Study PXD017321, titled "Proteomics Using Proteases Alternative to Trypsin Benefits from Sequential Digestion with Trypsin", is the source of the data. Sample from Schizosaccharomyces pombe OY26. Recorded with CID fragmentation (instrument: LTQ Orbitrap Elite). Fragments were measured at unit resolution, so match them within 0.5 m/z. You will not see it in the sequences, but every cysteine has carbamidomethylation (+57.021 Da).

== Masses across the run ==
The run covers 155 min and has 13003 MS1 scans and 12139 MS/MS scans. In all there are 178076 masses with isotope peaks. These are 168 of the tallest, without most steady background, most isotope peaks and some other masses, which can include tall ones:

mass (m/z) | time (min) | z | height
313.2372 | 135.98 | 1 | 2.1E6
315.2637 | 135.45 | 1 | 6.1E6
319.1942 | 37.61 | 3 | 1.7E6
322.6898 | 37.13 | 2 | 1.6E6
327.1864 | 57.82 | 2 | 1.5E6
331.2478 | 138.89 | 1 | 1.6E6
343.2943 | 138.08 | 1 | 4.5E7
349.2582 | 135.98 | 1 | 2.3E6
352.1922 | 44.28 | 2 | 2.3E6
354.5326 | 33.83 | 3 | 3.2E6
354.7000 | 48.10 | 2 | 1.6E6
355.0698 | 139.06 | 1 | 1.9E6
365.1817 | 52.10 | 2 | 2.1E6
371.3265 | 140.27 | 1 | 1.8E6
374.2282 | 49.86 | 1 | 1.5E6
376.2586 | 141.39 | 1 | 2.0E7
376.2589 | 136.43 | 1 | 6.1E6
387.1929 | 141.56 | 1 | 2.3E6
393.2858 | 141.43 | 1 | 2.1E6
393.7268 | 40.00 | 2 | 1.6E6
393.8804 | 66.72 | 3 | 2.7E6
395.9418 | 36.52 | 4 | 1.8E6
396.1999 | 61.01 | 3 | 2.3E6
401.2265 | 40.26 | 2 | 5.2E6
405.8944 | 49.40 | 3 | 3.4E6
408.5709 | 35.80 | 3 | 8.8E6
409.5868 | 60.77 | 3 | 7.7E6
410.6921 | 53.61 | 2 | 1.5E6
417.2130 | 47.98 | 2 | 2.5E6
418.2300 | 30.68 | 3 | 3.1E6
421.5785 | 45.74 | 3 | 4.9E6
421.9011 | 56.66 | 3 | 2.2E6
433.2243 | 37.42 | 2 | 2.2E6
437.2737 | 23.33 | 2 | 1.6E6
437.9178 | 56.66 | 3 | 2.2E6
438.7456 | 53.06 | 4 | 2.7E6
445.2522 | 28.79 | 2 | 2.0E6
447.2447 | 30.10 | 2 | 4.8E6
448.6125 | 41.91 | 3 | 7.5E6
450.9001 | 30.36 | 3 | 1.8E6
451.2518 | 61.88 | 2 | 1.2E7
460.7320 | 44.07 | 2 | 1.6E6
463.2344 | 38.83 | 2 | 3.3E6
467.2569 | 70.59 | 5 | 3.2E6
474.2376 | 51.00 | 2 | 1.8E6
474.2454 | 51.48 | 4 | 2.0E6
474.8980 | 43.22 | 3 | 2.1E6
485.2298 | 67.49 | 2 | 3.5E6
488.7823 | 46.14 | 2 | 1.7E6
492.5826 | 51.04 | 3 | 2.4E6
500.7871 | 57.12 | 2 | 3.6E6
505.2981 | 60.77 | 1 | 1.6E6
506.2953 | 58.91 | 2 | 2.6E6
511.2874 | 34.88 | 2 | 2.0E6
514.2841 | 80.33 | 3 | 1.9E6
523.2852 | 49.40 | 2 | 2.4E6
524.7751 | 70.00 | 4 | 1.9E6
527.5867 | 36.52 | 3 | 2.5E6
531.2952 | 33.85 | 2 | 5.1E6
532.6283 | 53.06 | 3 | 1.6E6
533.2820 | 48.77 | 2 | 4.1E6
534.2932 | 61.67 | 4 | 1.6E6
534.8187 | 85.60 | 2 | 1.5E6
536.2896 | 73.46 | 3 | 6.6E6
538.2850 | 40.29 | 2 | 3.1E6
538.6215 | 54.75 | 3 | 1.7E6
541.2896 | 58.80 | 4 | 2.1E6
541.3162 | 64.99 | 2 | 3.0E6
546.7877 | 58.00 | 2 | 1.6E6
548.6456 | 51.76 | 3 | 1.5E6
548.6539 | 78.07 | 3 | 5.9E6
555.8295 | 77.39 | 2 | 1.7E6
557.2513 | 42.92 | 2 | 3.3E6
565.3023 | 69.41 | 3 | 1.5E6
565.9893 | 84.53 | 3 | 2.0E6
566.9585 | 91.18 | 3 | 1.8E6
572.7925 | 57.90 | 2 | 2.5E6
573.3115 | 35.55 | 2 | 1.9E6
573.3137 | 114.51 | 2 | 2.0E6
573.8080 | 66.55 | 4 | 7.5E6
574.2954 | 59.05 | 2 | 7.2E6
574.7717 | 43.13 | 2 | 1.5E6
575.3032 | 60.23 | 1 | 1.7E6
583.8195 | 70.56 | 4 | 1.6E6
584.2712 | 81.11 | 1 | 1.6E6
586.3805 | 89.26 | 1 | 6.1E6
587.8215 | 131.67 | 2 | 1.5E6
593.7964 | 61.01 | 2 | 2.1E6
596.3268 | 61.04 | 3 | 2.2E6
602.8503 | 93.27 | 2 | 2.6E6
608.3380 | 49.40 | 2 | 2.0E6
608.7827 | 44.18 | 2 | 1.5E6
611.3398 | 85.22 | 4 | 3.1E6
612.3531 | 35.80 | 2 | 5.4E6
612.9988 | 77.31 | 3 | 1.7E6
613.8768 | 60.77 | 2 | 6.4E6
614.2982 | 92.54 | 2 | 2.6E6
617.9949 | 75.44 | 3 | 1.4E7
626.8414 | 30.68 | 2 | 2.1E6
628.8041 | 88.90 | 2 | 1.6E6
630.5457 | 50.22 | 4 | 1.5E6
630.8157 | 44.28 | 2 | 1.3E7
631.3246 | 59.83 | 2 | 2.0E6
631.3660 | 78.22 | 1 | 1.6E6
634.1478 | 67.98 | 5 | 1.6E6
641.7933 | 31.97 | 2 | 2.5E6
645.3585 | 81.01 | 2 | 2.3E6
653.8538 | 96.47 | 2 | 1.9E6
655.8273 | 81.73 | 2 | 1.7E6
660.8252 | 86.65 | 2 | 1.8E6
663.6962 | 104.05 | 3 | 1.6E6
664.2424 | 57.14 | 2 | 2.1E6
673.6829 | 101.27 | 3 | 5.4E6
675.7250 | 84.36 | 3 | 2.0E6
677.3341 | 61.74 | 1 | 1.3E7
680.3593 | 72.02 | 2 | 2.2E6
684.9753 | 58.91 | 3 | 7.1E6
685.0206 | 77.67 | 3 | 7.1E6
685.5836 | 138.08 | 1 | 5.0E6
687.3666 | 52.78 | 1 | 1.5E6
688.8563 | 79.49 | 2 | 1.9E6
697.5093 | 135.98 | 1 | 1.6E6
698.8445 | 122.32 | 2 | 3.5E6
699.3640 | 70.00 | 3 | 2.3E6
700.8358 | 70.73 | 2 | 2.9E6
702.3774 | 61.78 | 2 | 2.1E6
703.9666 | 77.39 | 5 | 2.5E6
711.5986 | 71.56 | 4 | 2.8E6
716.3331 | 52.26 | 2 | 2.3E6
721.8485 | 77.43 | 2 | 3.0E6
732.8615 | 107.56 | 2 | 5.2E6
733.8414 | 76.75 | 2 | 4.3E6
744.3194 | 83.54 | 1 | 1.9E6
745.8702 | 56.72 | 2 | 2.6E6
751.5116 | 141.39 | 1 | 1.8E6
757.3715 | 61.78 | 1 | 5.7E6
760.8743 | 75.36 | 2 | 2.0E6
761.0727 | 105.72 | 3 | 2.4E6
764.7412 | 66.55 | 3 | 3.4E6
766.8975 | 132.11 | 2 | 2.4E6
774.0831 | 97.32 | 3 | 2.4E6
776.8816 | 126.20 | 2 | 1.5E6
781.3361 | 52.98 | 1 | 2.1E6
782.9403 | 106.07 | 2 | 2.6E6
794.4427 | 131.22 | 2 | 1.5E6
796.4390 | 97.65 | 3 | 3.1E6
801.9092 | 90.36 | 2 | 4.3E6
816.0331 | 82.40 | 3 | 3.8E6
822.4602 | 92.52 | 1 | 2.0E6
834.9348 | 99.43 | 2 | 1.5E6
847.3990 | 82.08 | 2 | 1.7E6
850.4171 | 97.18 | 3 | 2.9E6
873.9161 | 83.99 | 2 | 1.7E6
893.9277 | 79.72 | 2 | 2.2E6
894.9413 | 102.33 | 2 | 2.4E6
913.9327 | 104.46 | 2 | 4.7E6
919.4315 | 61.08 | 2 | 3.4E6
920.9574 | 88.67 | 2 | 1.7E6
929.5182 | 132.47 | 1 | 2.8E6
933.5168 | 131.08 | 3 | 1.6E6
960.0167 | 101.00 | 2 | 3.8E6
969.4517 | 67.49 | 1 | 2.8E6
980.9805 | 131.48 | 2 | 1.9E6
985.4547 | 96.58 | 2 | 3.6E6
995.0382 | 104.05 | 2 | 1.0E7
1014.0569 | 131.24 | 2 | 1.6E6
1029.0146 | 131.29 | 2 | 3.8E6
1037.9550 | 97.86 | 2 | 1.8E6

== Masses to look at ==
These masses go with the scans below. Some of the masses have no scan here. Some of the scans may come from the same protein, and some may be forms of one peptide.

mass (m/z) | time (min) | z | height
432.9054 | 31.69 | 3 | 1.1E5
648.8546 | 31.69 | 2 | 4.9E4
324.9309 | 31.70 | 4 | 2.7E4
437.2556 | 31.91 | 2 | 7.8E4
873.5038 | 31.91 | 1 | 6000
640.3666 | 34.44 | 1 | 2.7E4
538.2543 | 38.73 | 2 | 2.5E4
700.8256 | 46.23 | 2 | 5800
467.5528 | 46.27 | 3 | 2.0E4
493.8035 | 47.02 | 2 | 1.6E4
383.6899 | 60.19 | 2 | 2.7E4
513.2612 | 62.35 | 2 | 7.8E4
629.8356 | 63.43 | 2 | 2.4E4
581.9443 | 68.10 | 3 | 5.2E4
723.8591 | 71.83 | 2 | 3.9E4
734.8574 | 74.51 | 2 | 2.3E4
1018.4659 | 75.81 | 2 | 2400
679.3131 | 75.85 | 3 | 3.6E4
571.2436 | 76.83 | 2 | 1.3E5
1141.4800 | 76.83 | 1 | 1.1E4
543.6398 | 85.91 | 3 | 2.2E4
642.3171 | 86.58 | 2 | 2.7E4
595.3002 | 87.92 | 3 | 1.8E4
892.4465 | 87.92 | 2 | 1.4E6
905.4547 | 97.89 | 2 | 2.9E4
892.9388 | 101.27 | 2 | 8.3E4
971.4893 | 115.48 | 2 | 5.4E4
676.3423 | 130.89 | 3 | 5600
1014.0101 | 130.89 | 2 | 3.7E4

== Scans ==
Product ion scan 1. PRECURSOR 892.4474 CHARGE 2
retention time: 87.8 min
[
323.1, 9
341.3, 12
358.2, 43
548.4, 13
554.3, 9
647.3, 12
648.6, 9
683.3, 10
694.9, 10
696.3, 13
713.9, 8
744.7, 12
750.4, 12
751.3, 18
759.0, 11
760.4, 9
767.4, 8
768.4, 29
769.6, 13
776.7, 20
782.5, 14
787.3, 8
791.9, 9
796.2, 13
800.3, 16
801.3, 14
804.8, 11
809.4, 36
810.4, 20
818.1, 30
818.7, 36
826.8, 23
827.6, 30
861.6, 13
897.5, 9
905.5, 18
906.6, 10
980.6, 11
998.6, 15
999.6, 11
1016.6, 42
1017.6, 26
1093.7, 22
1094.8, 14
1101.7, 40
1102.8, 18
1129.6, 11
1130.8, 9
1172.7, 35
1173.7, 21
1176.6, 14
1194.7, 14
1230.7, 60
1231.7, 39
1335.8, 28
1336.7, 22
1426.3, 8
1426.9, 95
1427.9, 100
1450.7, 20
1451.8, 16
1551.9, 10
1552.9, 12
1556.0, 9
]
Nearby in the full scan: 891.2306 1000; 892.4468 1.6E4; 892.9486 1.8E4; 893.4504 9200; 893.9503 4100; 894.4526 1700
Labelled peaks: {"y6": 683.3, "y7": 782.5, "y9": 1016.6, "y10": 1129.6, "y11": 1230.7, "y13": 1426.9, "y13(2+)": 713.9, "b3": 358.2, "b5": 554.3, "b7": 768.4, "b8": 905.5, "b10": 1101.7, "b11": 1172.7, "b12": 1335.8, "b13": 1450.7, "b14": 1551.9, "b14(2+)": 776.7, "y9-18": 998.6, "b7-18": 750.4, "b7-17": 751.3, "b7+i": 769.6, "b8+i": 906.6, "y9-18+i": 999.6, "y9+i": 1017.6, "b10+i": 1102.8, "y10+i": 1130.8, "b11+i": 1173.7, "y11+i": 1231.7, "b12+i": 1336.7, "y13+i": 1427.9, "b13+i": 1451.8, "b14+i": 1552.9}
Proposed sequence: NNEPVTLHPVAYDTTI (confidence 0.99)

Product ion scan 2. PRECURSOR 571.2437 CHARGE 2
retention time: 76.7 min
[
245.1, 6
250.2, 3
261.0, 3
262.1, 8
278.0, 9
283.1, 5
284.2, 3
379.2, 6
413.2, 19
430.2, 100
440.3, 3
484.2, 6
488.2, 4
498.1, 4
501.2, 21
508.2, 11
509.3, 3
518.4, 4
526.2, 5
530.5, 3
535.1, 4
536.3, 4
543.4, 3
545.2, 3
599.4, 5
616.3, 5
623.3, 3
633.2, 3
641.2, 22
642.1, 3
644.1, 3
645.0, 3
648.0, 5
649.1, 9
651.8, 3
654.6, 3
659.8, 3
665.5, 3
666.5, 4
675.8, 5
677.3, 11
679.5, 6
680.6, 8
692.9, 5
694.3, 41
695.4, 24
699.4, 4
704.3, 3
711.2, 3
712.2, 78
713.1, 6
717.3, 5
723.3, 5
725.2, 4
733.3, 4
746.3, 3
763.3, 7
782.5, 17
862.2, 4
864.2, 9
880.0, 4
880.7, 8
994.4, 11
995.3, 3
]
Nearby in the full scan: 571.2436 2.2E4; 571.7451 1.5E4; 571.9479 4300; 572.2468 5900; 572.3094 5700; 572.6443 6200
Labelled peaks: {"y2": 262.1, "y4": 430.2, "y5": 501.2, "y6": 616.3, "y7": 763.3, "y8": 864.2, "b2": 278.0, "b3": 379.2, "b4": 526.2, "b5": 641.2, "b6": 712.2, "b9": 994.4, "y2-17": 245.1, "y4-17": 413.2, "y5-17": 484.2, "y7-17": 746.3, "b2-17": 261.0, "b4-18": 508.2, "b5-18": 623.3, "b6-18": 694.3, "a2": 250.2, "b5+i": 642.1, "b6+i": 713.1, "b9+i": 995.3}
Proposed sequence: NYTFDAPANE (confidence 0.99)

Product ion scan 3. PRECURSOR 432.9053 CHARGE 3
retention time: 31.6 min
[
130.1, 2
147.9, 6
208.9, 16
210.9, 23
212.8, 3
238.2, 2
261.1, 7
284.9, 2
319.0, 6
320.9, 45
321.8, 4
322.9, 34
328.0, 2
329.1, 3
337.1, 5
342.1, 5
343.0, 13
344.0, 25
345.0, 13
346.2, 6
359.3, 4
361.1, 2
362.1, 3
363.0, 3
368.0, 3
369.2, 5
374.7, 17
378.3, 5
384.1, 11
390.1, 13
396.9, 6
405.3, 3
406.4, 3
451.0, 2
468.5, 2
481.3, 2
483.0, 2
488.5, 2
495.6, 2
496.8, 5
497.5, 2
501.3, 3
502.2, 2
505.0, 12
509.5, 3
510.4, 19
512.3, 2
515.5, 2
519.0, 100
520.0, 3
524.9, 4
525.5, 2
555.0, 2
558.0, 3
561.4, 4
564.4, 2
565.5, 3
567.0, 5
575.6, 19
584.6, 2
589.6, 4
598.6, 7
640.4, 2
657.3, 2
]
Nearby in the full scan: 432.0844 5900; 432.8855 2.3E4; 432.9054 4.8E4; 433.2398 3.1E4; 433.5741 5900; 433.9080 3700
Labelled peaks: {"y1": 147.9, "y2": 261.1, "y4": 512.3, "y5(2+)": 320.9, "b6": 657.3, "b9(2+)": 519.0, "b10(2+)": 575.6, "b7-18(2+) or b10(3+)": 384.1}
Proposed sequence: TSRIQAKNHLE (confidence 0.99)

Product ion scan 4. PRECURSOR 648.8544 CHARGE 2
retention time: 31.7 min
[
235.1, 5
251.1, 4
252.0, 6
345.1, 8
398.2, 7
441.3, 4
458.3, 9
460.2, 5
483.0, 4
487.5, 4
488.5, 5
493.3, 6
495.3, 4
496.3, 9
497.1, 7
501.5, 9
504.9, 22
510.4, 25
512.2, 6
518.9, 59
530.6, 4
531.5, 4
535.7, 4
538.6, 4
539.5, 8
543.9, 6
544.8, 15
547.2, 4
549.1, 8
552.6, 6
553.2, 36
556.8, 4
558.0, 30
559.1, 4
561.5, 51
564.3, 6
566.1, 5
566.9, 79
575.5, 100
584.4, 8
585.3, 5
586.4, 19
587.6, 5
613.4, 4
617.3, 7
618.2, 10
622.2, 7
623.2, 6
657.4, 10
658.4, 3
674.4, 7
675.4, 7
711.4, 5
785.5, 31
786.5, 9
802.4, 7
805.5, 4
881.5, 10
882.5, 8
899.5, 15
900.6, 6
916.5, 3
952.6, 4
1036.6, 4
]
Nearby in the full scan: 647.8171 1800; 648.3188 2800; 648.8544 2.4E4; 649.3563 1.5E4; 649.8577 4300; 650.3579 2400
Same neutral mass as scan 3, at another charge and at about the same time. Recurring here: scan 3's b6, b9(2+), b10(2+) and y4.
Labelled peaks: {"y3": 398.2, "y4": 512.2, "y6": 711.4, "y8": 952.6, "b3": 345.1, "b4": 458.3, "b5": 586.4, "b6": 657.4, "b7": 785.5, "b8": 899.5, "b9": 1036.6, "b9(2+)": 518.9, "b10(2+)": 575.5, "y4-17": 495.3, "b4-17": 441.3, "b8-18": 881.5, "b6+i": 658.4, "b7+i": 786.5, "b8+i": 900.6}
Proposed sequence: TSRIQAKNHLE (confidence 0.99)

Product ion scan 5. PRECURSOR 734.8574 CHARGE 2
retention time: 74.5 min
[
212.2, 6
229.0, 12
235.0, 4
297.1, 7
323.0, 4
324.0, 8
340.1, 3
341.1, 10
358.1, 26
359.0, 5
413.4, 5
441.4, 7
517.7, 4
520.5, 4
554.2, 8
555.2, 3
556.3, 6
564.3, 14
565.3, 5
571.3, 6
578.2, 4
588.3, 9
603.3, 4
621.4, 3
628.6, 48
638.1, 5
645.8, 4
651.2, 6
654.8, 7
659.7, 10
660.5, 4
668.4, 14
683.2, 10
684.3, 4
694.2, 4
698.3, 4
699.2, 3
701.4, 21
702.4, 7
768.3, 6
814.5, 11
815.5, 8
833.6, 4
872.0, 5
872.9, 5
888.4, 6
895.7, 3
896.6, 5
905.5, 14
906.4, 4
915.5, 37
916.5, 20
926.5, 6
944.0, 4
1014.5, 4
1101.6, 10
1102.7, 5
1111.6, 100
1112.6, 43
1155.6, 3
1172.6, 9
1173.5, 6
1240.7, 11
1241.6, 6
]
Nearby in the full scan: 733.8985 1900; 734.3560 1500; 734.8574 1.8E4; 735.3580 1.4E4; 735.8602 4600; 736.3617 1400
Compared with scan 1, the neutral mass is about 315.18 Da lighter. The peaks in common include scan 1's b3, b5, b7, b8, b10 and b11. Moved by the same mass, divided by the ion's charge: that scan's y9 to 701.4 (y6 here), y10 to 814.5 (y7 here), y11 to 915.5 (y8 here), y13 to 1111.6 (y10 here), y13(2+) to 556.3 (y10(2+) here).
Labelled peaks: {"y2": 297.1, "y5": 564.3, "y6": 701.4, "y7": 814.5, "y8": 915.5, "y9": 1014.5, "y10": 1111.6, "y10(2+)": 556.3, "y11": 1240.7, "b2": 229.0, "b3": 358.1, "b5": 554.2, "b7": 768.3, "b8": 905.5, "b10": 1101.6, "b11": 1172.6, "b12(2+)": 668.4, "b2-17": 212.2, "b3-18": 340.1, "b3-17": 341.1, "b8-17": 888.4, "b11-17": 1155.6, "b3+i": 359.0, "b5+i": 555.2, "y5+i": 565.3, "y6+i": 702.4, "b8+i": 906.4, "y8+i": 916.5, "b10+i": 1102.7, "y10+i": 1112.6, "b11+i": 1173.5, "y11+i": 1241.6}
Proposed sequence: NNEPVTLHPVAYD (confidence 0.99)

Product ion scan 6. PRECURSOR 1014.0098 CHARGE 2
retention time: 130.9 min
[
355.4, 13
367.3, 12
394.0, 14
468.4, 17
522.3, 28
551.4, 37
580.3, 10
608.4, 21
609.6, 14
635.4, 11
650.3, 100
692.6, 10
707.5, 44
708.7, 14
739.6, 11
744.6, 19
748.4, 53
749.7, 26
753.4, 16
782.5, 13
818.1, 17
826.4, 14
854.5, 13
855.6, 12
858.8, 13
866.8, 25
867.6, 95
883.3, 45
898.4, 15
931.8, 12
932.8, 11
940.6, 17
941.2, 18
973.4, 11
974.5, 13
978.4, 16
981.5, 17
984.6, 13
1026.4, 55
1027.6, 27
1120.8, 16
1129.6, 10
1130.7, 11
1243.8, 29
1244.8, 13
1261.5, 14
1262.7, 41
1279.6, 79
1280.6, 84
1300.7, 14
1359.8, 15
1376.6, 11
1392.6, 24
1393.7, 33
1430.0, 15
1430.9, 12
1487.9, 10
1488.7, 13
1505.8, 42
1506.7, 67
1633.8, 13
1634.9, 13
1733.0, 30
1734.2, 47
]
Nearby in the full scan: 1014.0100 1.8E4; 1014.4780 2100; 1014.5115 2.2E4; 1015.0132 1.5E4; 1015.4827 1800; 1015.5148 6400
Labelled peaks: {"y3": 394.0, "y4": 522.3, "y5": 635.4, "y6": 748.4, "y10": 1129.6, "y11": 1243.8, "y13": 1430.0, "b8": 898.4, "b9": 1026.4, "b12": 1279.6, "b13": 1392.6, "b14": 1505.8, "b15": 1633.8, "b16": 1733.0, "y9-17": 984.6, "b5-18": 580.3, "b12-18": 1261.5, "b12-17": 1262.7, "b14-17": 1488.7, "y11+i": 1244.8, "y13+i": 1430.9, "b15+i": 1634.9}
Proposed sequence: VFSTYADNQPGVLIQVFE (confidence 0.99)

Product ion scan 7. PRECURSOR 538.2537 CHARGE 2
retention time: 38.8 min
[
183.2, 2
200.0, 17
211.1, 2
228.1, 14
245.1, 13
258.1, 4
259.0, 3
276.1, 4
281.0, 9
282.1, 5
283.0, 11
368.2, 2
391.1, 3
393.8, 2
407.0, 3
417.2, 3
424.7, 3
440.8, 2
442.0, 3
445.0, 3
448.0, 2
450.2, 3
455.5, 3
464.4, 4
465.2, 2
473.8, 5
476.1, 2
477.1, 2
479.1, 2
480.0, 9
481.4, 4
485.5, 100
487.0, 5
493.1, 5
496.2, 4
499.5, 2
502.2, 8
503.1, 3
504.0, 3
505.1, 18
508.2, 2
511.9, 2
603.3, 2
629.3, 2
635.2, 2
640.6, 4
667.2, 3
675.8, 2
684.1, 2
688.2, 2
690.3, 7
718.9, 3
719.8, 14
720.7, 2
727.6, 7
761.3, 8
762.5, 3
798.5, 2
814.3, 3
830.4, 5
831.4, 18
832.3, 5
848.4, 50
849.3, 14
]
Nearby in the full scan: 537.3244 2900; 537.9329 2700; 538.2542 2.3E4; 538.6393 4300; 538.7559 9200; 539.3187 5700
Labelled peaks: {"y2": 245.1, "y5": 603.3, "y6": 690.3, "y7": 761.3, "y8": 848.4, "b2": 228.1, "b6": 629.3, "b8": 831.4, "y8-18": 830.4, "b2-17": 211.1, "b4-18": 368.2, "b8-17": 814.3, "a2": 200.0, "b8+i": 832.3, "y8+i": 849.3}
Proposed sequence: NISASRDSPE (confidence 0.99)

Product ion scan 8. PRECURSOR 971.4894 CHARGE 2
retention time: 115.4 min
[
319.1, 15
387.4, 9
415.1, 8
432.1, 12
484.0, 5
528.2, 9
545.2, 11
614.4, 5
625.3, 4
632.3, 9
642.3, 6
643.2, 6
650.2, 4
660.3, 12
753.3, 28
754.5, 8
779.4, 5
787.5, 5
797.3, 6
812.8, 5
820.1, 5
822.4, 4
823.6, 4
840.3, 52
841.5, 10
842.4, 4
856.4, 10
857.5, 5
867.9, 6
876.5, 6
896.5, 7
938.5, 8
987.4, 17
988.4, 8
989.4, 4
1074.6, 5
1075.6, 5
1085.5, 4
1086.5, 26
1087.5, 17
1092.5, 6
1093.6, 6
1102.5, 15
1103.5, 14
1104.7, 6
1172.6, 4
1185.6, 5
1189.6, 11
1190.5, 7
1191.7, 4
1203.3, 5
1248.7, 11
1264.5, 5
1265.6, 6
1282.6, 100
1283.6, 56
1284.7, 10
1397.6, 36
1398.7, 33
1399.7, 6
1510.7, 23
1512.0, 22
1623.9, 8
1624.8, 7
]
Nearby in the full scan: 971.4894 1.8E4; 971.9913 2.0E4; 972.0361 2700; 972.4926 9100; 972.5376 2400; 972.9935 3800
Labelled peaks: nothing assigned
Proposed sequence: no reliable match

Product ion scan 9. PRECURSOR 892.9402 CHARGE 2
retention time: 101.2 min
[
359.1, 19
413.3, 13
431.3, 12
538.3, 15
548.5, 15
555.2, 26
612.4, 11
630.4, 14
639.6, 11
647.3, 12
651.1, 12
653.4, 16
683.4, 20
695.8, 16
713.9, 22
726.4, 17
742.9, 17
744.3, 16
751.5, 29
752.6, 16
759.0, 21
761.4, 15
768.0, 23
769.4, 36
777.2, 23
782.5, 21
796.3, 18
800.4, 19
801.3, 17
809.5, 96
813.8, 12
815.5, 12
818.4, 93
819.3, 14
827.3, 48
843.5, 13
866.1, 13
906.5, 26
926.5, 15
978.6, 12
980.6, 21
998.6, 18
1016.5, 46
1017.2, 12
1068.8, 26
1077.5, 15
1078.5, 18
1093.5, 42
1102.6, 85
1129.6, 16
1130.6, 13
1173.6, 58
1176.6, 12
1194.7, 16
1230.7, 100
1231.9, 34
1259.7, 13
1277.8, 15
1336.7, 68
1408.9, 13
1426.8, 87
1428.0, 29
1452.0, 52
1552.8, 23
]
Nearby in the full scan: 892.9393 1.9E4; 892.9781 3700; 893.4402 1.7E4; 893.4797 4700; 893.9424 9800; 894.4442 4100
Against scan 1, the neutral mass is about 0.99 Da heavier. Shared peaks include that scan's y6, y7, y9, y10, y11, y13 and y13(2+).
Labelled peaks: {"y5": 612.4, "y6": 683.4, "y7": 782.5, "y9": 1016.5, "y10": 1129.6, "y11": 1230.7, "y13": 1426.8, "y13(2+)": 713.9, "b3": 359.1, "b5": 555.2, "b7": 769.4, "b8": 906.5, "b10": 1102.6, "b11": 1173.6, "b12": 1336.7, "b13(2+)": 726.4, "b14": 1552.8, "b5-17": 538.3, "b7-18": 751.5, "b7-18+i": 752.6, "y10+i": 1130.6}
Proposed sequence: NN[+0.9840]EPVTLHPVAYDTTI (confidence 0.50); else N[+0.9840]NEPVTLHPVAYDTTI (confidence 0.45)

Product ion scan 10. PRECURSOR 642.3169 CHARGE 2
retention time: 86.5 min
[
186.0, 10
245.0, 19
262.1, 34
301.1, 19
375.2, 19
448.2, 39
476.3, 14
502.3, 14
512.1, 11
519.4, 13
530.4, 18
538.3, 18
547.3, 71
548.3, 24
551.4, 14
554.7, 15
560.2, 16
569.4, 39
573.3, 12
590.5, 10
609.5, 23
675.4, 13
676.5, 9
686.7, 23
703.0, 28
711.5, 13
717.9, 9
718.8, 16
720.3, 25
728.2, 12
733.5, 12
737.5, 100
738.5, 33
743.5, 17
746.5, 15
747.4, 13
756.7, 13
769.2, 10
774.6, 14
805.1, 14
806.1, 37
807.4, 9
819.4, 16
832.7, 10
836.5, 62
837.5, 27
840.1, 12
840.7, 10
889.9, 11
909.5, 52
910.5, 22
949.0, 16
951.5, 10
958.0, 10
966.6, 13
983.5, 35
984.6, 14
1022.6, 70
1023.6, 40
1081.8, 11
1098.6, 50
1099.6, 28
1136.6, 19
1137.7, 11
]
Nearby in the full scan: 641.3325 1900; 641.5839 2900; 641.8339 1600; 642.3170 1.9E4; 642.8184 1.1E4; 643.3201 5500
Labelled peaks: {"y2": 262.1, "y3": 375.2, "y4": 538.3, "y6": 737.5, "y7": 836.5, "y8": 983.5, "y9": 1098.6, "b2": 186.0, "b3": 301.1, "b4": 448.2, "b5": 547.3, "b6": 675.4, "b7": 746.5, "b8": 909.5, "b9": 1022.6, "b10": 1136.6, "y6-17": 720.3, "b5+i": 548.3, "y6+i": 738.5, "y7+i": 837.5, "b8+i": 910.5, "y8+i": 984.6, "b9+i": 1023.6, "y9+i": 1099.6, "b10+i": 1137.7}
Proposed sequence: NADFVKAYLNE (confidence 0.99)

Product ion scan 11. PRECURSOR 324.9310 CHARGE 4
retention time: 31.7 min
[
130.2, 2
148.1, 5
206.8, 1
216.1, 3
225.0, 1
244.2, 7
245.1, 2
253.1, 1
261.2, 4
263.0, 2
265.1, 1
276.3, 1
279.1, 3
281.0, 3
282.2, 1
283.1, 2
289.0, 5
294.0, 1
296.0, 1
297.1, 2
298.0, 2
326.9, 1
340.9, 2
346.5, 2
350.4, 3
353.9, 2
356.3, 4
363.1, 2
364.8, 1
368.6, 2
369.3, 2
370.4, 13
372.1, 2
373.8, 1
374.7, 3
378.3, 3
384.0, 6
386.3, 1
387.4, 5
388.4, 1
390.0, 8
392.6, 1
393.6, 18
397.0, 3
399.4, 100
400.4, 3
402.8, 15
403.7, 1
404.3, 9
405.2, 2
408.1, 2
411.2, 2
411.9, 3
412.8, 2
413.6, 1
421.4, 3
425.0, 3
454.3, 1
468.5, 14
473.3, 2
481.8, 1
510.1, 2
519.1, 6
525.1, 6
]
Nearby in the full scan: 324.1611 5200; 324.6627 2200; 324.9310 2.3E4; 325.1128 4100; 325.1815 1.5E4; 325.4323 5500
Labelled peaks: {"y1": 148.1, "y2": 261.2, "y6(2+)": 356.3, "y9(3+)": 370.4, "y10(3+)": 399.4, "b7(2+) or y10-18(3+)": 393.6}
Proposed sequence: TSRIQAKNHLE (confidence 0.95)

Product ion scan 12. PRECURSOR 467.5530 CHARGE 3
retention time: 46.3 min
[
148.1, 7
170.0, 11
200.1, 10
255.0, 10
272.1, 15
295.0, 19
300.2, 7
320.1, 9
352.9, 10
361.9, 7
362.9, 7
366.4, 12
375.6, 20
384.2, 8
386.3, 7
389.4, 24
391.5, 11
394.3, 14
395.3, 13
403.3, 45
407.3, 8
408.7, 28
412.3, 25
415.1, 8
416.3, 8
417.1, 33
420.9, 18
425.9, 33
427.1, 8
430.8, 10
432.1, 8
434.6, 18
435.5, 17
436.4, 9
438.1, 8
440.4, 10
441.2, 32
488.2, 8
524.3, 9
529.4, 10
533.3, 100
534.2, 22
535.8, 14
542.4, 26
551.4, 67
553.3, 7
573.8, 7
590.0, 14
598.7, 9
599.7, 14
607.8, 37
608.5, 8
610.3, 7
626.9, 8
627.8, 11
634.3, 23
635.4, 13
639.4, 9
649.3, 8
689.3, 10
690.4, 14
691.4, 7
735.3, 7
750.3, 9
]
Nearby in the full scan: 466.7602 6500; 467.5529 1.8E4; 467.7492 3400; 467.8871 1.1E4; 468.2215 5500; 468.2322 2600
Labelled peaks: {"y1": 148.1, "y5": 533.3, "y6": 634.3, "y7": 735.3, "y10(2+)": 551.4, "y11(2+)": 607.8, "b2": 300.2, "b3": 415.1, "b6(2+)": 384.2, "b7(2+)": 434.6, "b5-17": 649.3, "a2": 272.1, "y6+i": 635.4}
Proposed sequence: WLDHNTTAAKDE (confidence 0.99)

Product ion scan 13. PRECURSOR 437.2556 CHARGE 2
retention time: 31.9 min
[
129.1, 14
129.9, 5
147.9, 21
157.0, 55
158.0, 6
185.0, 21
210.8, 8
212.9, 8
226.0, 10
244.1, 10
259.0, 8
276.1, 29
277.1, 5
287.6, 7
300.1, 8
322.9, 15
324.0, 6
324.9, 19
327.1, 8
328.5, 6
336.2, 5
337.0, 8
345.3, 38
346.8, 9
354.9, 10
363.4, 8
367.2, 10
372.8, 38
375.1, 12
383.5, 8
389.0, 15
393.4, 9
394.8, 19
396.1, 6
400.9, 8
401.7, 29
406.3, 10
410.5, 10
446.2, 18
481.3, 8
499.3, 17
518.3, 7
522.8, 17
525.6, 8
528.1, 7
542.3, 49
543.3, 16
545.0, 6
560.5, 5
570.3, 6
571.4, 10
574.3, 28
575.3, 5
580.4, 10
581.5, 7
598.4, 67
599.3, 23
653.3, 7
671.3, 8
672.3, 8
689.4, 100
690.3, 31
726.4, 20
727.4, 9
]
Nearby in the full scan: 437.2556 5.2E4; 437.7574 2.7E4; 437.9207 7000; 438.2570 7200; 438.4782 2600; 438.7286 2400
Labelled peaks: {"y1": 147.9, "y2": 276.1, "y3": 375.1, "y4": 446.2, "y5": 574.3, "y5(2+)": 287.6, "y6": 689.4, "y6(2+)": 345.3, "y7(2+)": 401.7, "b2": 185.0, "b3": 300.1, "b5": 499.3, "b6": 598.4, "b7": 726.4, "y2-17": 259.0, "y6-18": 671.3, "y6-17": 672.3, "b5-18": 481.3, "a2": 157.0, "a6": 570.3, "y5+i": 575.3, "b6+i": 599.3, "y6+i": 690.3, "b7+i": 727.4}
Proposed sequence: AIDKAVKE (confidence 0.99)

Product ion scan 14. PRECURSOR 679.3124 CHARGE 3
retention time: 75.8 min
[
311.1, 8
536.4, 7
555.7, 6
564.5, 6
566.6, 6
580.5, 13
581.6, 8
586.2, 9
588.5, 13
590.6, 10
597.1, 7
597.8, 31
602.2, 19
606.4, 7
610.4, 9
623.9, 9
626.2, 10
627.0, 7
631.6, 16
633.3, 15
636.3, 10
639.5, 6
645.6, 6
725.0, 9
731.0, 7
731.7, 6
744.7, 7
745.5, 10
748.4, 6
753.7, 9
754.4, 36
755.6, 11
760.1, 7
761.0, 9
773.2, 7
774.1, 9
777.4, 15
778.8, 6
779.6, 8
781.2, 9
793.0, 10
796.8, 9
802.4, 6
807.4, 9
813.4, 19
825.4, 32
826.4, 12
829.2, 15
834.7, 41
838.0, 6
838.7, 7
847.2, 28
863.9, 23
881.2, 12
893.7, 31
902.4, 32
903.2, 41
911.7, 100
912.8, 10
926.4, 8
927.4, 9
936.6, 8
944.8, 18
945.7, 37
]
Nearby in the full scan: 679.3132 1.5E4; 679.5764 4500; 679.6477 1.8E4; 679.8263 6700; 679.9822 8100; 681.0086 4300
Labelled peaks: {"y2": 311.1, "y6": 754.4, "y7": 825.4, "y8": 926.4, "y13(2+)": 753.7, "y14(2+)": 847.2, "y15(2+)": 911.7, "b9(2+)": 555.7, "b10(2+)": 606.4, "b15(2+)": 863.9, "b16(2+)": 944.8, "y7-18": 807.4, "y7+i": 826.4}
Proposed sequence: TIEWLDHNTTAAKDEYE (confidence 0.99)

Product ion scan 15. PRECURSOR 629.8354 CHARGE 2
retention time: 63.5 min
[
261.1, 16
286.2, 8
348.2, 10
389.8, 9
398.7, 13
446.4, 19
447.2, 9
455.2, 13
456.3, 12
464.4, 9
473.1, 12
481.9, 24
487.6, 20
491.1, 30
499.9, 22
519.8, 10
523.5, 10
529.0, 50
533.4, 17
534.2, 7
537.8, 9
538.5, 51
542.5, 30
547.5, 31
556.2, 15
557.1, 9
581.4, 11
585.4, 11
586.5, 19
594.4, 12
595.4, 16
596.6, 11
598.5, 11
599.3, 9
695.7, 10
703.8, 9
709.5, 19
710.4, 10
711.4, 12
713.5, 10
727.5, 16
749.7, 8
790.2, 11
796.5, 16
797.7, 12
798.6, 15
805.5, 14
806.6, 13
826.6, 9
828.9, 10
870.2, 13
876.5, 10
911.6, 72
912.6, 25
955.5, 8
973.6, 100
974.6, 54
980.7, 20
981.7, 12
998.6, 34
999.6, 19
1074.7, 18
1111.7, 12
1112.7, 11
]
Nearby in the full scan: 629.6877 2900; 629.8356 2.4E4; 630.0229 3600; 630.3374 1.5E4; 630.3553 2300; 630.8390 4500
Labelled peaks: {"y2": 261.1, "y3": 348.2, "y7": 805.5, "y8": 876.5, "y9": 973.6, "y9(2+)": 487.6, "y10": 1074.7, "y11(2+)": 586.5, "b3": 286.2, "b7": 711.4, "b8": 798.6, "b9": 911.6, "b10": 998.6, "b11": 1111.7, "y9-18": 955.5, "y10-18(2+)": 529.0, "b10-18": 980.7, "b9+i": 912.6, "y9+i": 974.6, "b10-18+i": 981.7, "b10+i": 999.6}
Proposed sequence: SPTPARTSISLE (confidence 0.99)

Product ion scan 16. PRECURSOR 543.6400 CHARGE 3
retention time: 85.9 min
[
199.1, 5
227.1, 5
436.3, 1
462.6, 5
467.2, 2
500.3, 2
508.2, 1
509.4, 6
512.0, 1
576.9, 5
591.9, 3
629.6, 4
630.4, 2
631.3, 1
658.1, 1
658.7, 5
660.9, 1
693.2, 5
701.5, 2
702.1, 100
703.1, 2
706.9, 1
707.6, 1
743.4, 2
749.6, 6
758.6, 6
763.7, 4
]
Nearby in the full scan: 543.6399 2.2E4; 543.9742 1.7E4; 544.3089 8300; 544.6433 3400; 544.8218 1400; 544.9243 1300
Labelled peaks: {"y5": 743.4, "y9(2+)": 576.9, "y11(2+)": 702.1, "b2": 227.1, "a2": 199.1}
Proposed sequence: LLSYIPAKLYYRE (confidence 0.99)

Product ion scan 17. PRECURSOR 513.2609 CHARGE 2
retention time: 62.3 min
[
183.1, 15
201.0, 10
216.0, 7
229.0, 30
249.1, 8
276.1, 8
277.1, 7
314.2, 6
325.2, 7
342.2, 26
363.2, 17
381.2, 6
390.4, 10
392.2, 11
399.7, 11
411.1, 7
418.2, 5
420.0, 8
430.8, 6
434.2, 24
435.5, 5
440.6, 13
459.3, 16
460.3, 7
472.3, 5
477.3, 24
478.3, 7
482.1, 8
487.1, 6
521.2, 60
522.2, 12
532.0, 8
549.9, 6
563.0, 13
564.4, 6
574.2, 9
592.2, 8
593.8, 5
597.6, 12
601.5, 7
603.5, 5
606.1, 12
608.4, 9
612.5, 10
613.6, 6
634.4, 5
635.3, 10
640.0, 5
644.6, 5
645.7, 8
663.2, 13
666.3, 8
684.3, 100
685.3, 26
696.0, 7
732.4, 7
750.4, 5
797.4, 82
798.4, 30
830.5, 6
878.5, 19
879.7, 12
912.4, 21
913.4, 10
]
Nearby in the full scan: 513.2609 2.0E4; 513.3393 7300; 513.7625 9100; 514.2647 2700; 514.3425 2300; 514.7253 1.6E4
Labelled peaks: {"y2": 276.1, "y3": 363.2, "y4": 434.2, "y5": 521.2, "y6": 684.3, "y7": 797.4, "y8": 912.4, "b2": 229.0, "b3": 342.2, "b5": 592.2, "b6": 663.2, "b7": 750.4, "b8": 878.5, "y6-18": 666.3, "b5-18": 574.2, "b7-18": 732.4, "a2": 201.0, "a3": 314.2, "a4": 477.3, "y5+i": 522.2, "y6+i": 685.3, "y7+i": 798.4, "y8+i": 913.4}
Proposed sequence: IDIYSASKE (confidence 0.99)

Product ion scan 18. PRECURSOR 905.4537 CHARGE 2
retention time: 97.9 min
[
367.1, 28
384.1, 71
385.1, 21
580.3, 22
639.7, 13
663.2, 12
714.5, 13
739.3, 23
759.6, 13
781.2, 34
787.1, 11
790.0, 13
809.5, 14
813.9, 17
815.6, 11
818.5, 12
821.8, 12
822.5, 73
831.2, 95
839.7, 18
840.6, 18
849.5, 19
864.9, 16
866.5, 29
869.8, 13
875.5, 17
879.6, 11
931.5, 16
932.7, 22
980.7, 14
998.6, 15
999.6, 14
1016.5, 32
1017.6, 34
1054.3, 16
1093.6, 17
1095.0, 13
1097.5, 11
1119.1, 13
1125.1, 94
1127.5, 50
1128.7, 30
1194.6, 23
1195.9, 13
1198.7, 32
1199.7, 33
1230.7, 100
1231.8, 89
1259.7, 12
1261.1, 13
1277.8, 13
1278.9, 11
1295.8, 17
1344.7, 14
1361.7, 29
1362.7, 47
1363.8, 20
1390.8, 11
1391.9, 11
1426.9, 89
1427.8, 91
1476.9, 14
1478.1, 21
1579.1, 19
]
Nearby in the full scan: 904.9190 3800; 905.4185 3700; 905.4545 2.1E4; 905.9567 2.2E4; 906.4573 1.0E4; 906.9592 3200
Against scan 1, this peptide measures about 26.01 Da heavier. Shared peaks include that scan's y9, y11 and y13. Moved by the same mass: scan 1's b3 to 384.1, b5 to 580.3, b8 to 931.5, b10 to 1127.5, b11 to 1198.7.
Labelled peaks: {"y8": 879.6, "y9": 1016.5, "y11": 1230.7, "y13": 1426.9, "b3": 384.1, "b5": 580.3, "b8": 931.5, "b10": 1127.5, "b11": 1198.7, "b12": 1361.7, "b13": 1476.9, "y9-18": 998.6, "b3-17": 367.1, "b6-18": 663.2, "b12-17": 1344.7, "b3+i": 385.1, "b10+i": 1128.7, "y11+i": 1231.8, "y13+i": 1427.8}
Proposed sequence: [+26.0157]-NNEPVTLHPVAYDTTI (confidence 0.85); else other (confidence 0.15)

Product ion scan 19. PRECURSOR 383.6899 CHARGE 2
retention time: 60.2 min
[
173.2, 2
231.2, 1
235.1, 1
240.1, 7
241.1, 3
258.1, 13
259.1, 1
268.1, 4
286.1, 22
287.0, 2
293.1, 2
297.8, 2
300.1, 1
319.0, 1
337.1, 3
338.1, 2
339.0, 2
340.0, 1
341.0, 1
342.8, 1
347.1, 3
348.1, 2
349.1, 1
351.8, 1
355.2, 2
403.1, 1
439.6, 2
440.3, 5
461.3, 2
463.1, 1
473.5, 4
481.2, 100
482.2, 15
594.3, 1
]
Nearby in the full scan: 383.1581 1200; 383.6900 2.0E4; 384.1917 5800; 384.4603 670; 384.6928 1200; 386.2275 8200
Labelled peaks: {"y4": 481.2, "y5(2+)": 297.8, "b3": 286.1, "b3-18": 268.1, "a3": 258.1, "y4+i": 482.2}
Proposed sequence: DGIPHVE (confidence 0.90)

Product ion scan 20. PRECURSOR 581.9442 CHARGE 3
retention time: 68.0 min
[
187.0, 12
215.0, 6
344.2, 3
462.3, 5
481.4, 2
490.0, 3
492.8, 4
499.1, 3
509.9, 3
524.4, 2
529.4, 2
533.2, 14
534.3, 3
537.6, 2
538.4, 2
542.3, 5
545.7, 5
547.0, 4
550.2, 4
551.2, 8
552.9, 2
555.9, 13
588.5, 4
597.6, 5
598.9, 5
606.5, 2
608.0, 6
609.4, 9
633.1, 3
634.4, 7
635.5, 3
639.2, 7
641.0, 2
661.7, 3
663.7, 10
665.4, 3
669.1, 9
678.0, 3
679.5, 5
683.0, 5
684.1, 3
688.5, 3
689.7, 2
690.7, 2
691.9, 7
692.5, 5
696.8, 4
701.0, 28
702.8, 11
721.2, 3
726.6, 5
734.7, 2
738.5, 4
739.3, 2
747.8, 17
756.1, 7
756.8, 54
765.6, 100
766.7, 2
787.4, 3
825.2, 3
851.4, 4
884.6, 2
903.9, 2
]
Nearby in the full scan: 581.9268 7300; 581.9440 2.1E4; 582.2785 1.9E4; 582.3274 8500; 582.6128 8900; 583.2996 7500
Against scan 14, this peptide measures about 292.10 Da lighter. Recurring here: scan 14's b9(2+). Moved by the same mass, divided by the ion's charge: scan 14's y6 to 462.3 (y4 here), y7 to 533.2 (y5 here), y8 to 634.4 (y6 here), y13(2+) to 608.0 (y11(2+) here), y14(2+) to 701.0 (y12(2+) here).
Labelled peaks: {"y4": 462.3, "y5": 533.2, "y6": 634.4, "y10(2+)": 551.2, "y11(2+)": 608.0, "y12(2+)": 701.0, "y13(2+)": 765.6, "b2": 215.0, "b3": 344.2, "b9(2+)": 555.9, "b12-17(2+)": 669.1, "a2": 187.0, "y13-18(2+) or y13-17(2+)": 756.8, "y5+i": 534.3, "y6+i": 635.5}
Proposed sequence: TIEWLDHNTTAAKDE (confidence 0.99)

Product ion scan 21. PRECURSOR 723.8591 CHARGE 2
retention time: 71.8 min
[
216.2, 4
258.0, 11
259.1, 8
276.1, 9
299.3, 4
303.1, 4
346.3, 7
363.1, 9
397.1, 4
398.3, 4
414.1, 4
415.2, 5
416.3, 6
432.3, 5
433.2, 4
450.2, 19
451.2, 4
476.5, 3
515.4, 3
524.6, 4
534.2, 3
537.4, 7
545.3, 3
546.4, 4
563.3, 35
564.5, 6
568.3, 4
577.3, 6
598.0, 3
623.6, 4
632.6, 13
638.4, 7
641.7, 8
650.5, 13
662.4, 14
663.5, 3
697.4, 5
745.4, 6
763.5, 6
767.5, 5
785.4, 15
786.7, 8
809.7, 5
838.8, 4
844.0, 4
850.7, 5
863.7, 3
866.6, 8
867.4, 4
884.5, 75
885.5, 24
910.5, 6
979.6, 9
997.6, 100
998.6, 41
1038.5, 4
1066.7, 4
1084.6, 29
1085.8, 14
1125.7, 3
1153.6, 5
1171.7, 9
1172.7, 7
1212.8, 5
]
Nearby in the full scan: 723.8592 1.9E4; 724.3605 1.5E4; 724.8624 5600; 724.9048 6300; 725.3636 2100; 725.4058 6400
Labelled peaks: {"y2": 276.1, "y3": 363.1, "y4": 450.2, "y5": 563.3, "y6": 662.4, "y8": 910.5, "y9": 1038.5, "y10": 1125.7, "y11": 1212.8, "b5": 537.4, "b6": 638.4, "b7": 785.4, "b8": 884.5, "b9": 997.6, "b10": 1084.6, "b11": 1171.7, "y3-17": 346.3, "y4-18": 432.3, "y5-18": 545.3, "y5-17": 546.4, "b7-18": 767.5, "b8-18": 866.6, "b9-18": 979.6, "b11-18": 1153.6, "y12(2+) or b12(2+)": 650.5, "y4+i": 451.2, "y6+i": 663.5, "b8+i": 885.5, "b9+i": 998.6, "b10+i": 1085.8, "b11+i": 1172.7}
Proposed sequence: FSSSKTFVLSSQE (confidence 0.99)

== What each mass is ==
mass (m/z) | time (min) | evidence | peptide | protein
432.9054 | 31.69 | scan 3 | TSRIQAKNHLE | ssa1
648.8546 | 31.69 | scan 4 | TSRIQAKNHLE | ssa1
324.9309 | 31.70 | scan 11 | TSRIQAKNHLE | ssa1
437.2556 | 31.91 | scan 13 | AIDKAVKE | ssa1
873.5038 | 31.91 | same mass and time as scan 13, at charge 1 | AIDKAVKE | ssa1
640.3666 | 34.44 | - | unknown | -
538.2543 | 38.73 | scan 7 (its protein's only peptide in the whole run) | NISASRDSPE | jac1 (rests on one peptide)
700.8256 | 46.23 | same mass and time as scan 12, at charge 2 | WLDHNTTAAKDE | ssa1
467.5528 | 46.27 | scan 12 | WLDHNTTAAKDE | ssa1
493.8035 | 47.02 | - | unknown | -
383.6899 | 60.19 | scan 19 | DGIPHVE | SPAC11D3.02c
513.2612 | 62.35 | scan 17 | IDIYSASKE | SPBC1711.08
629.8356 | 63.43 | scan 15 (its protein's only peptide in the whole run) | SPTPARTSISLE | SPAC2F7.02c (rests on one peptide)
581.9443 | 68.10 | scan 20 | TIEWLDHNTTAAKDE | ssa1
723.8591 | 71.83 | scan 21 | FSSSKTFVLSSQE | SPAC11D3.02c
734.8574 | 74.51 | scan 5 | NNEPVTLHPVAYD | rpl2101 (or a close relative)
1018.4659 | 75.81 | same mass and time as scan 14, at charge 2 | TIEWLDHNTTAAKDEYE | ssa1
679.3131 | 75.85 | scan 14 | TIEWLDHNTTAAKDEYE | ssa1
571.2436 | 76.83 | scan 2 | NYTFDAPANE | SPBC1711.08
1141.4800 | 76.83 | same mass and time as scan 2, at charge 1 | NYTFDAPANE | SPBC1711.08
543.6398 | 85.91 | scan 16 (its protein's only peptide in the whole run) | LLSYIPAKLYYRE | rrp14n (rests on one peptide)
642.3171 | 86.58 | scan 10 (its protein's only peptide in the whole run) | NADFVKAYLNE | wsp1 (rests on one peptide)
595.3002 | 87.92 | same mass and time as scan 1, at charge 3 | NNEPVTLHPVAYDTTI | rpl2101 (or a close relative)
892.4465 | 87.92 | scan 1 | NNEPVTLHPVAYDTTI | rpl2101 (or a close relative)
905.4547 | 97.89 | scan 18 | [+26.0157]-NNEPVTLHPVAYDTTI | rpl2101 (or a close relative)
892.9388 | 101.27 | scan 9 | NN[+0.9840]EPVTLHPVAYDTTI (site uncertain) | rpl2101 (or a close relative)
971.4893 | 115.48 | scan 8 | unknown | -
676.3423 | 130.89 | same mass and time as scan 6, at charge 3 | VFSTYADNQPGVLIQVFE | ssa1
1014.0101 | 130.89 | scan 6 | VFSTYADNQPGVLIQVFE | ssa1

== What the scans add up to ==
- Scans 1, 5, 9 and 18: 2 peptides of Large ribosomal subunit protein eL21A (rpl2101, Q9UUC1). These scans cover residues 145-160 of its 160 residues. Each could also come from a close relative.
- Scans 2 and 17: 2 peptides of Uncharacterized protein C1711.08 (SPBC1711.08, Q9P782). These scans cover residues 107-115 and 211-220 of its 336 residues.
- Scans 3, 4, 6, 11, 12, 13, 14 and 20: 6 peptides of Probable heat shock protein ssa1 (ssa1, Q10265). These scans cover residues 425-442, 531-541 and 567-591 of its 644 residues.
- Scans 19 and 21: 2 peptides of UPF0039 protein C11D3.02c (SPAC11D3.02c, Q10081). These scans cover residues 106-118 and 139-145 of its 150 residues.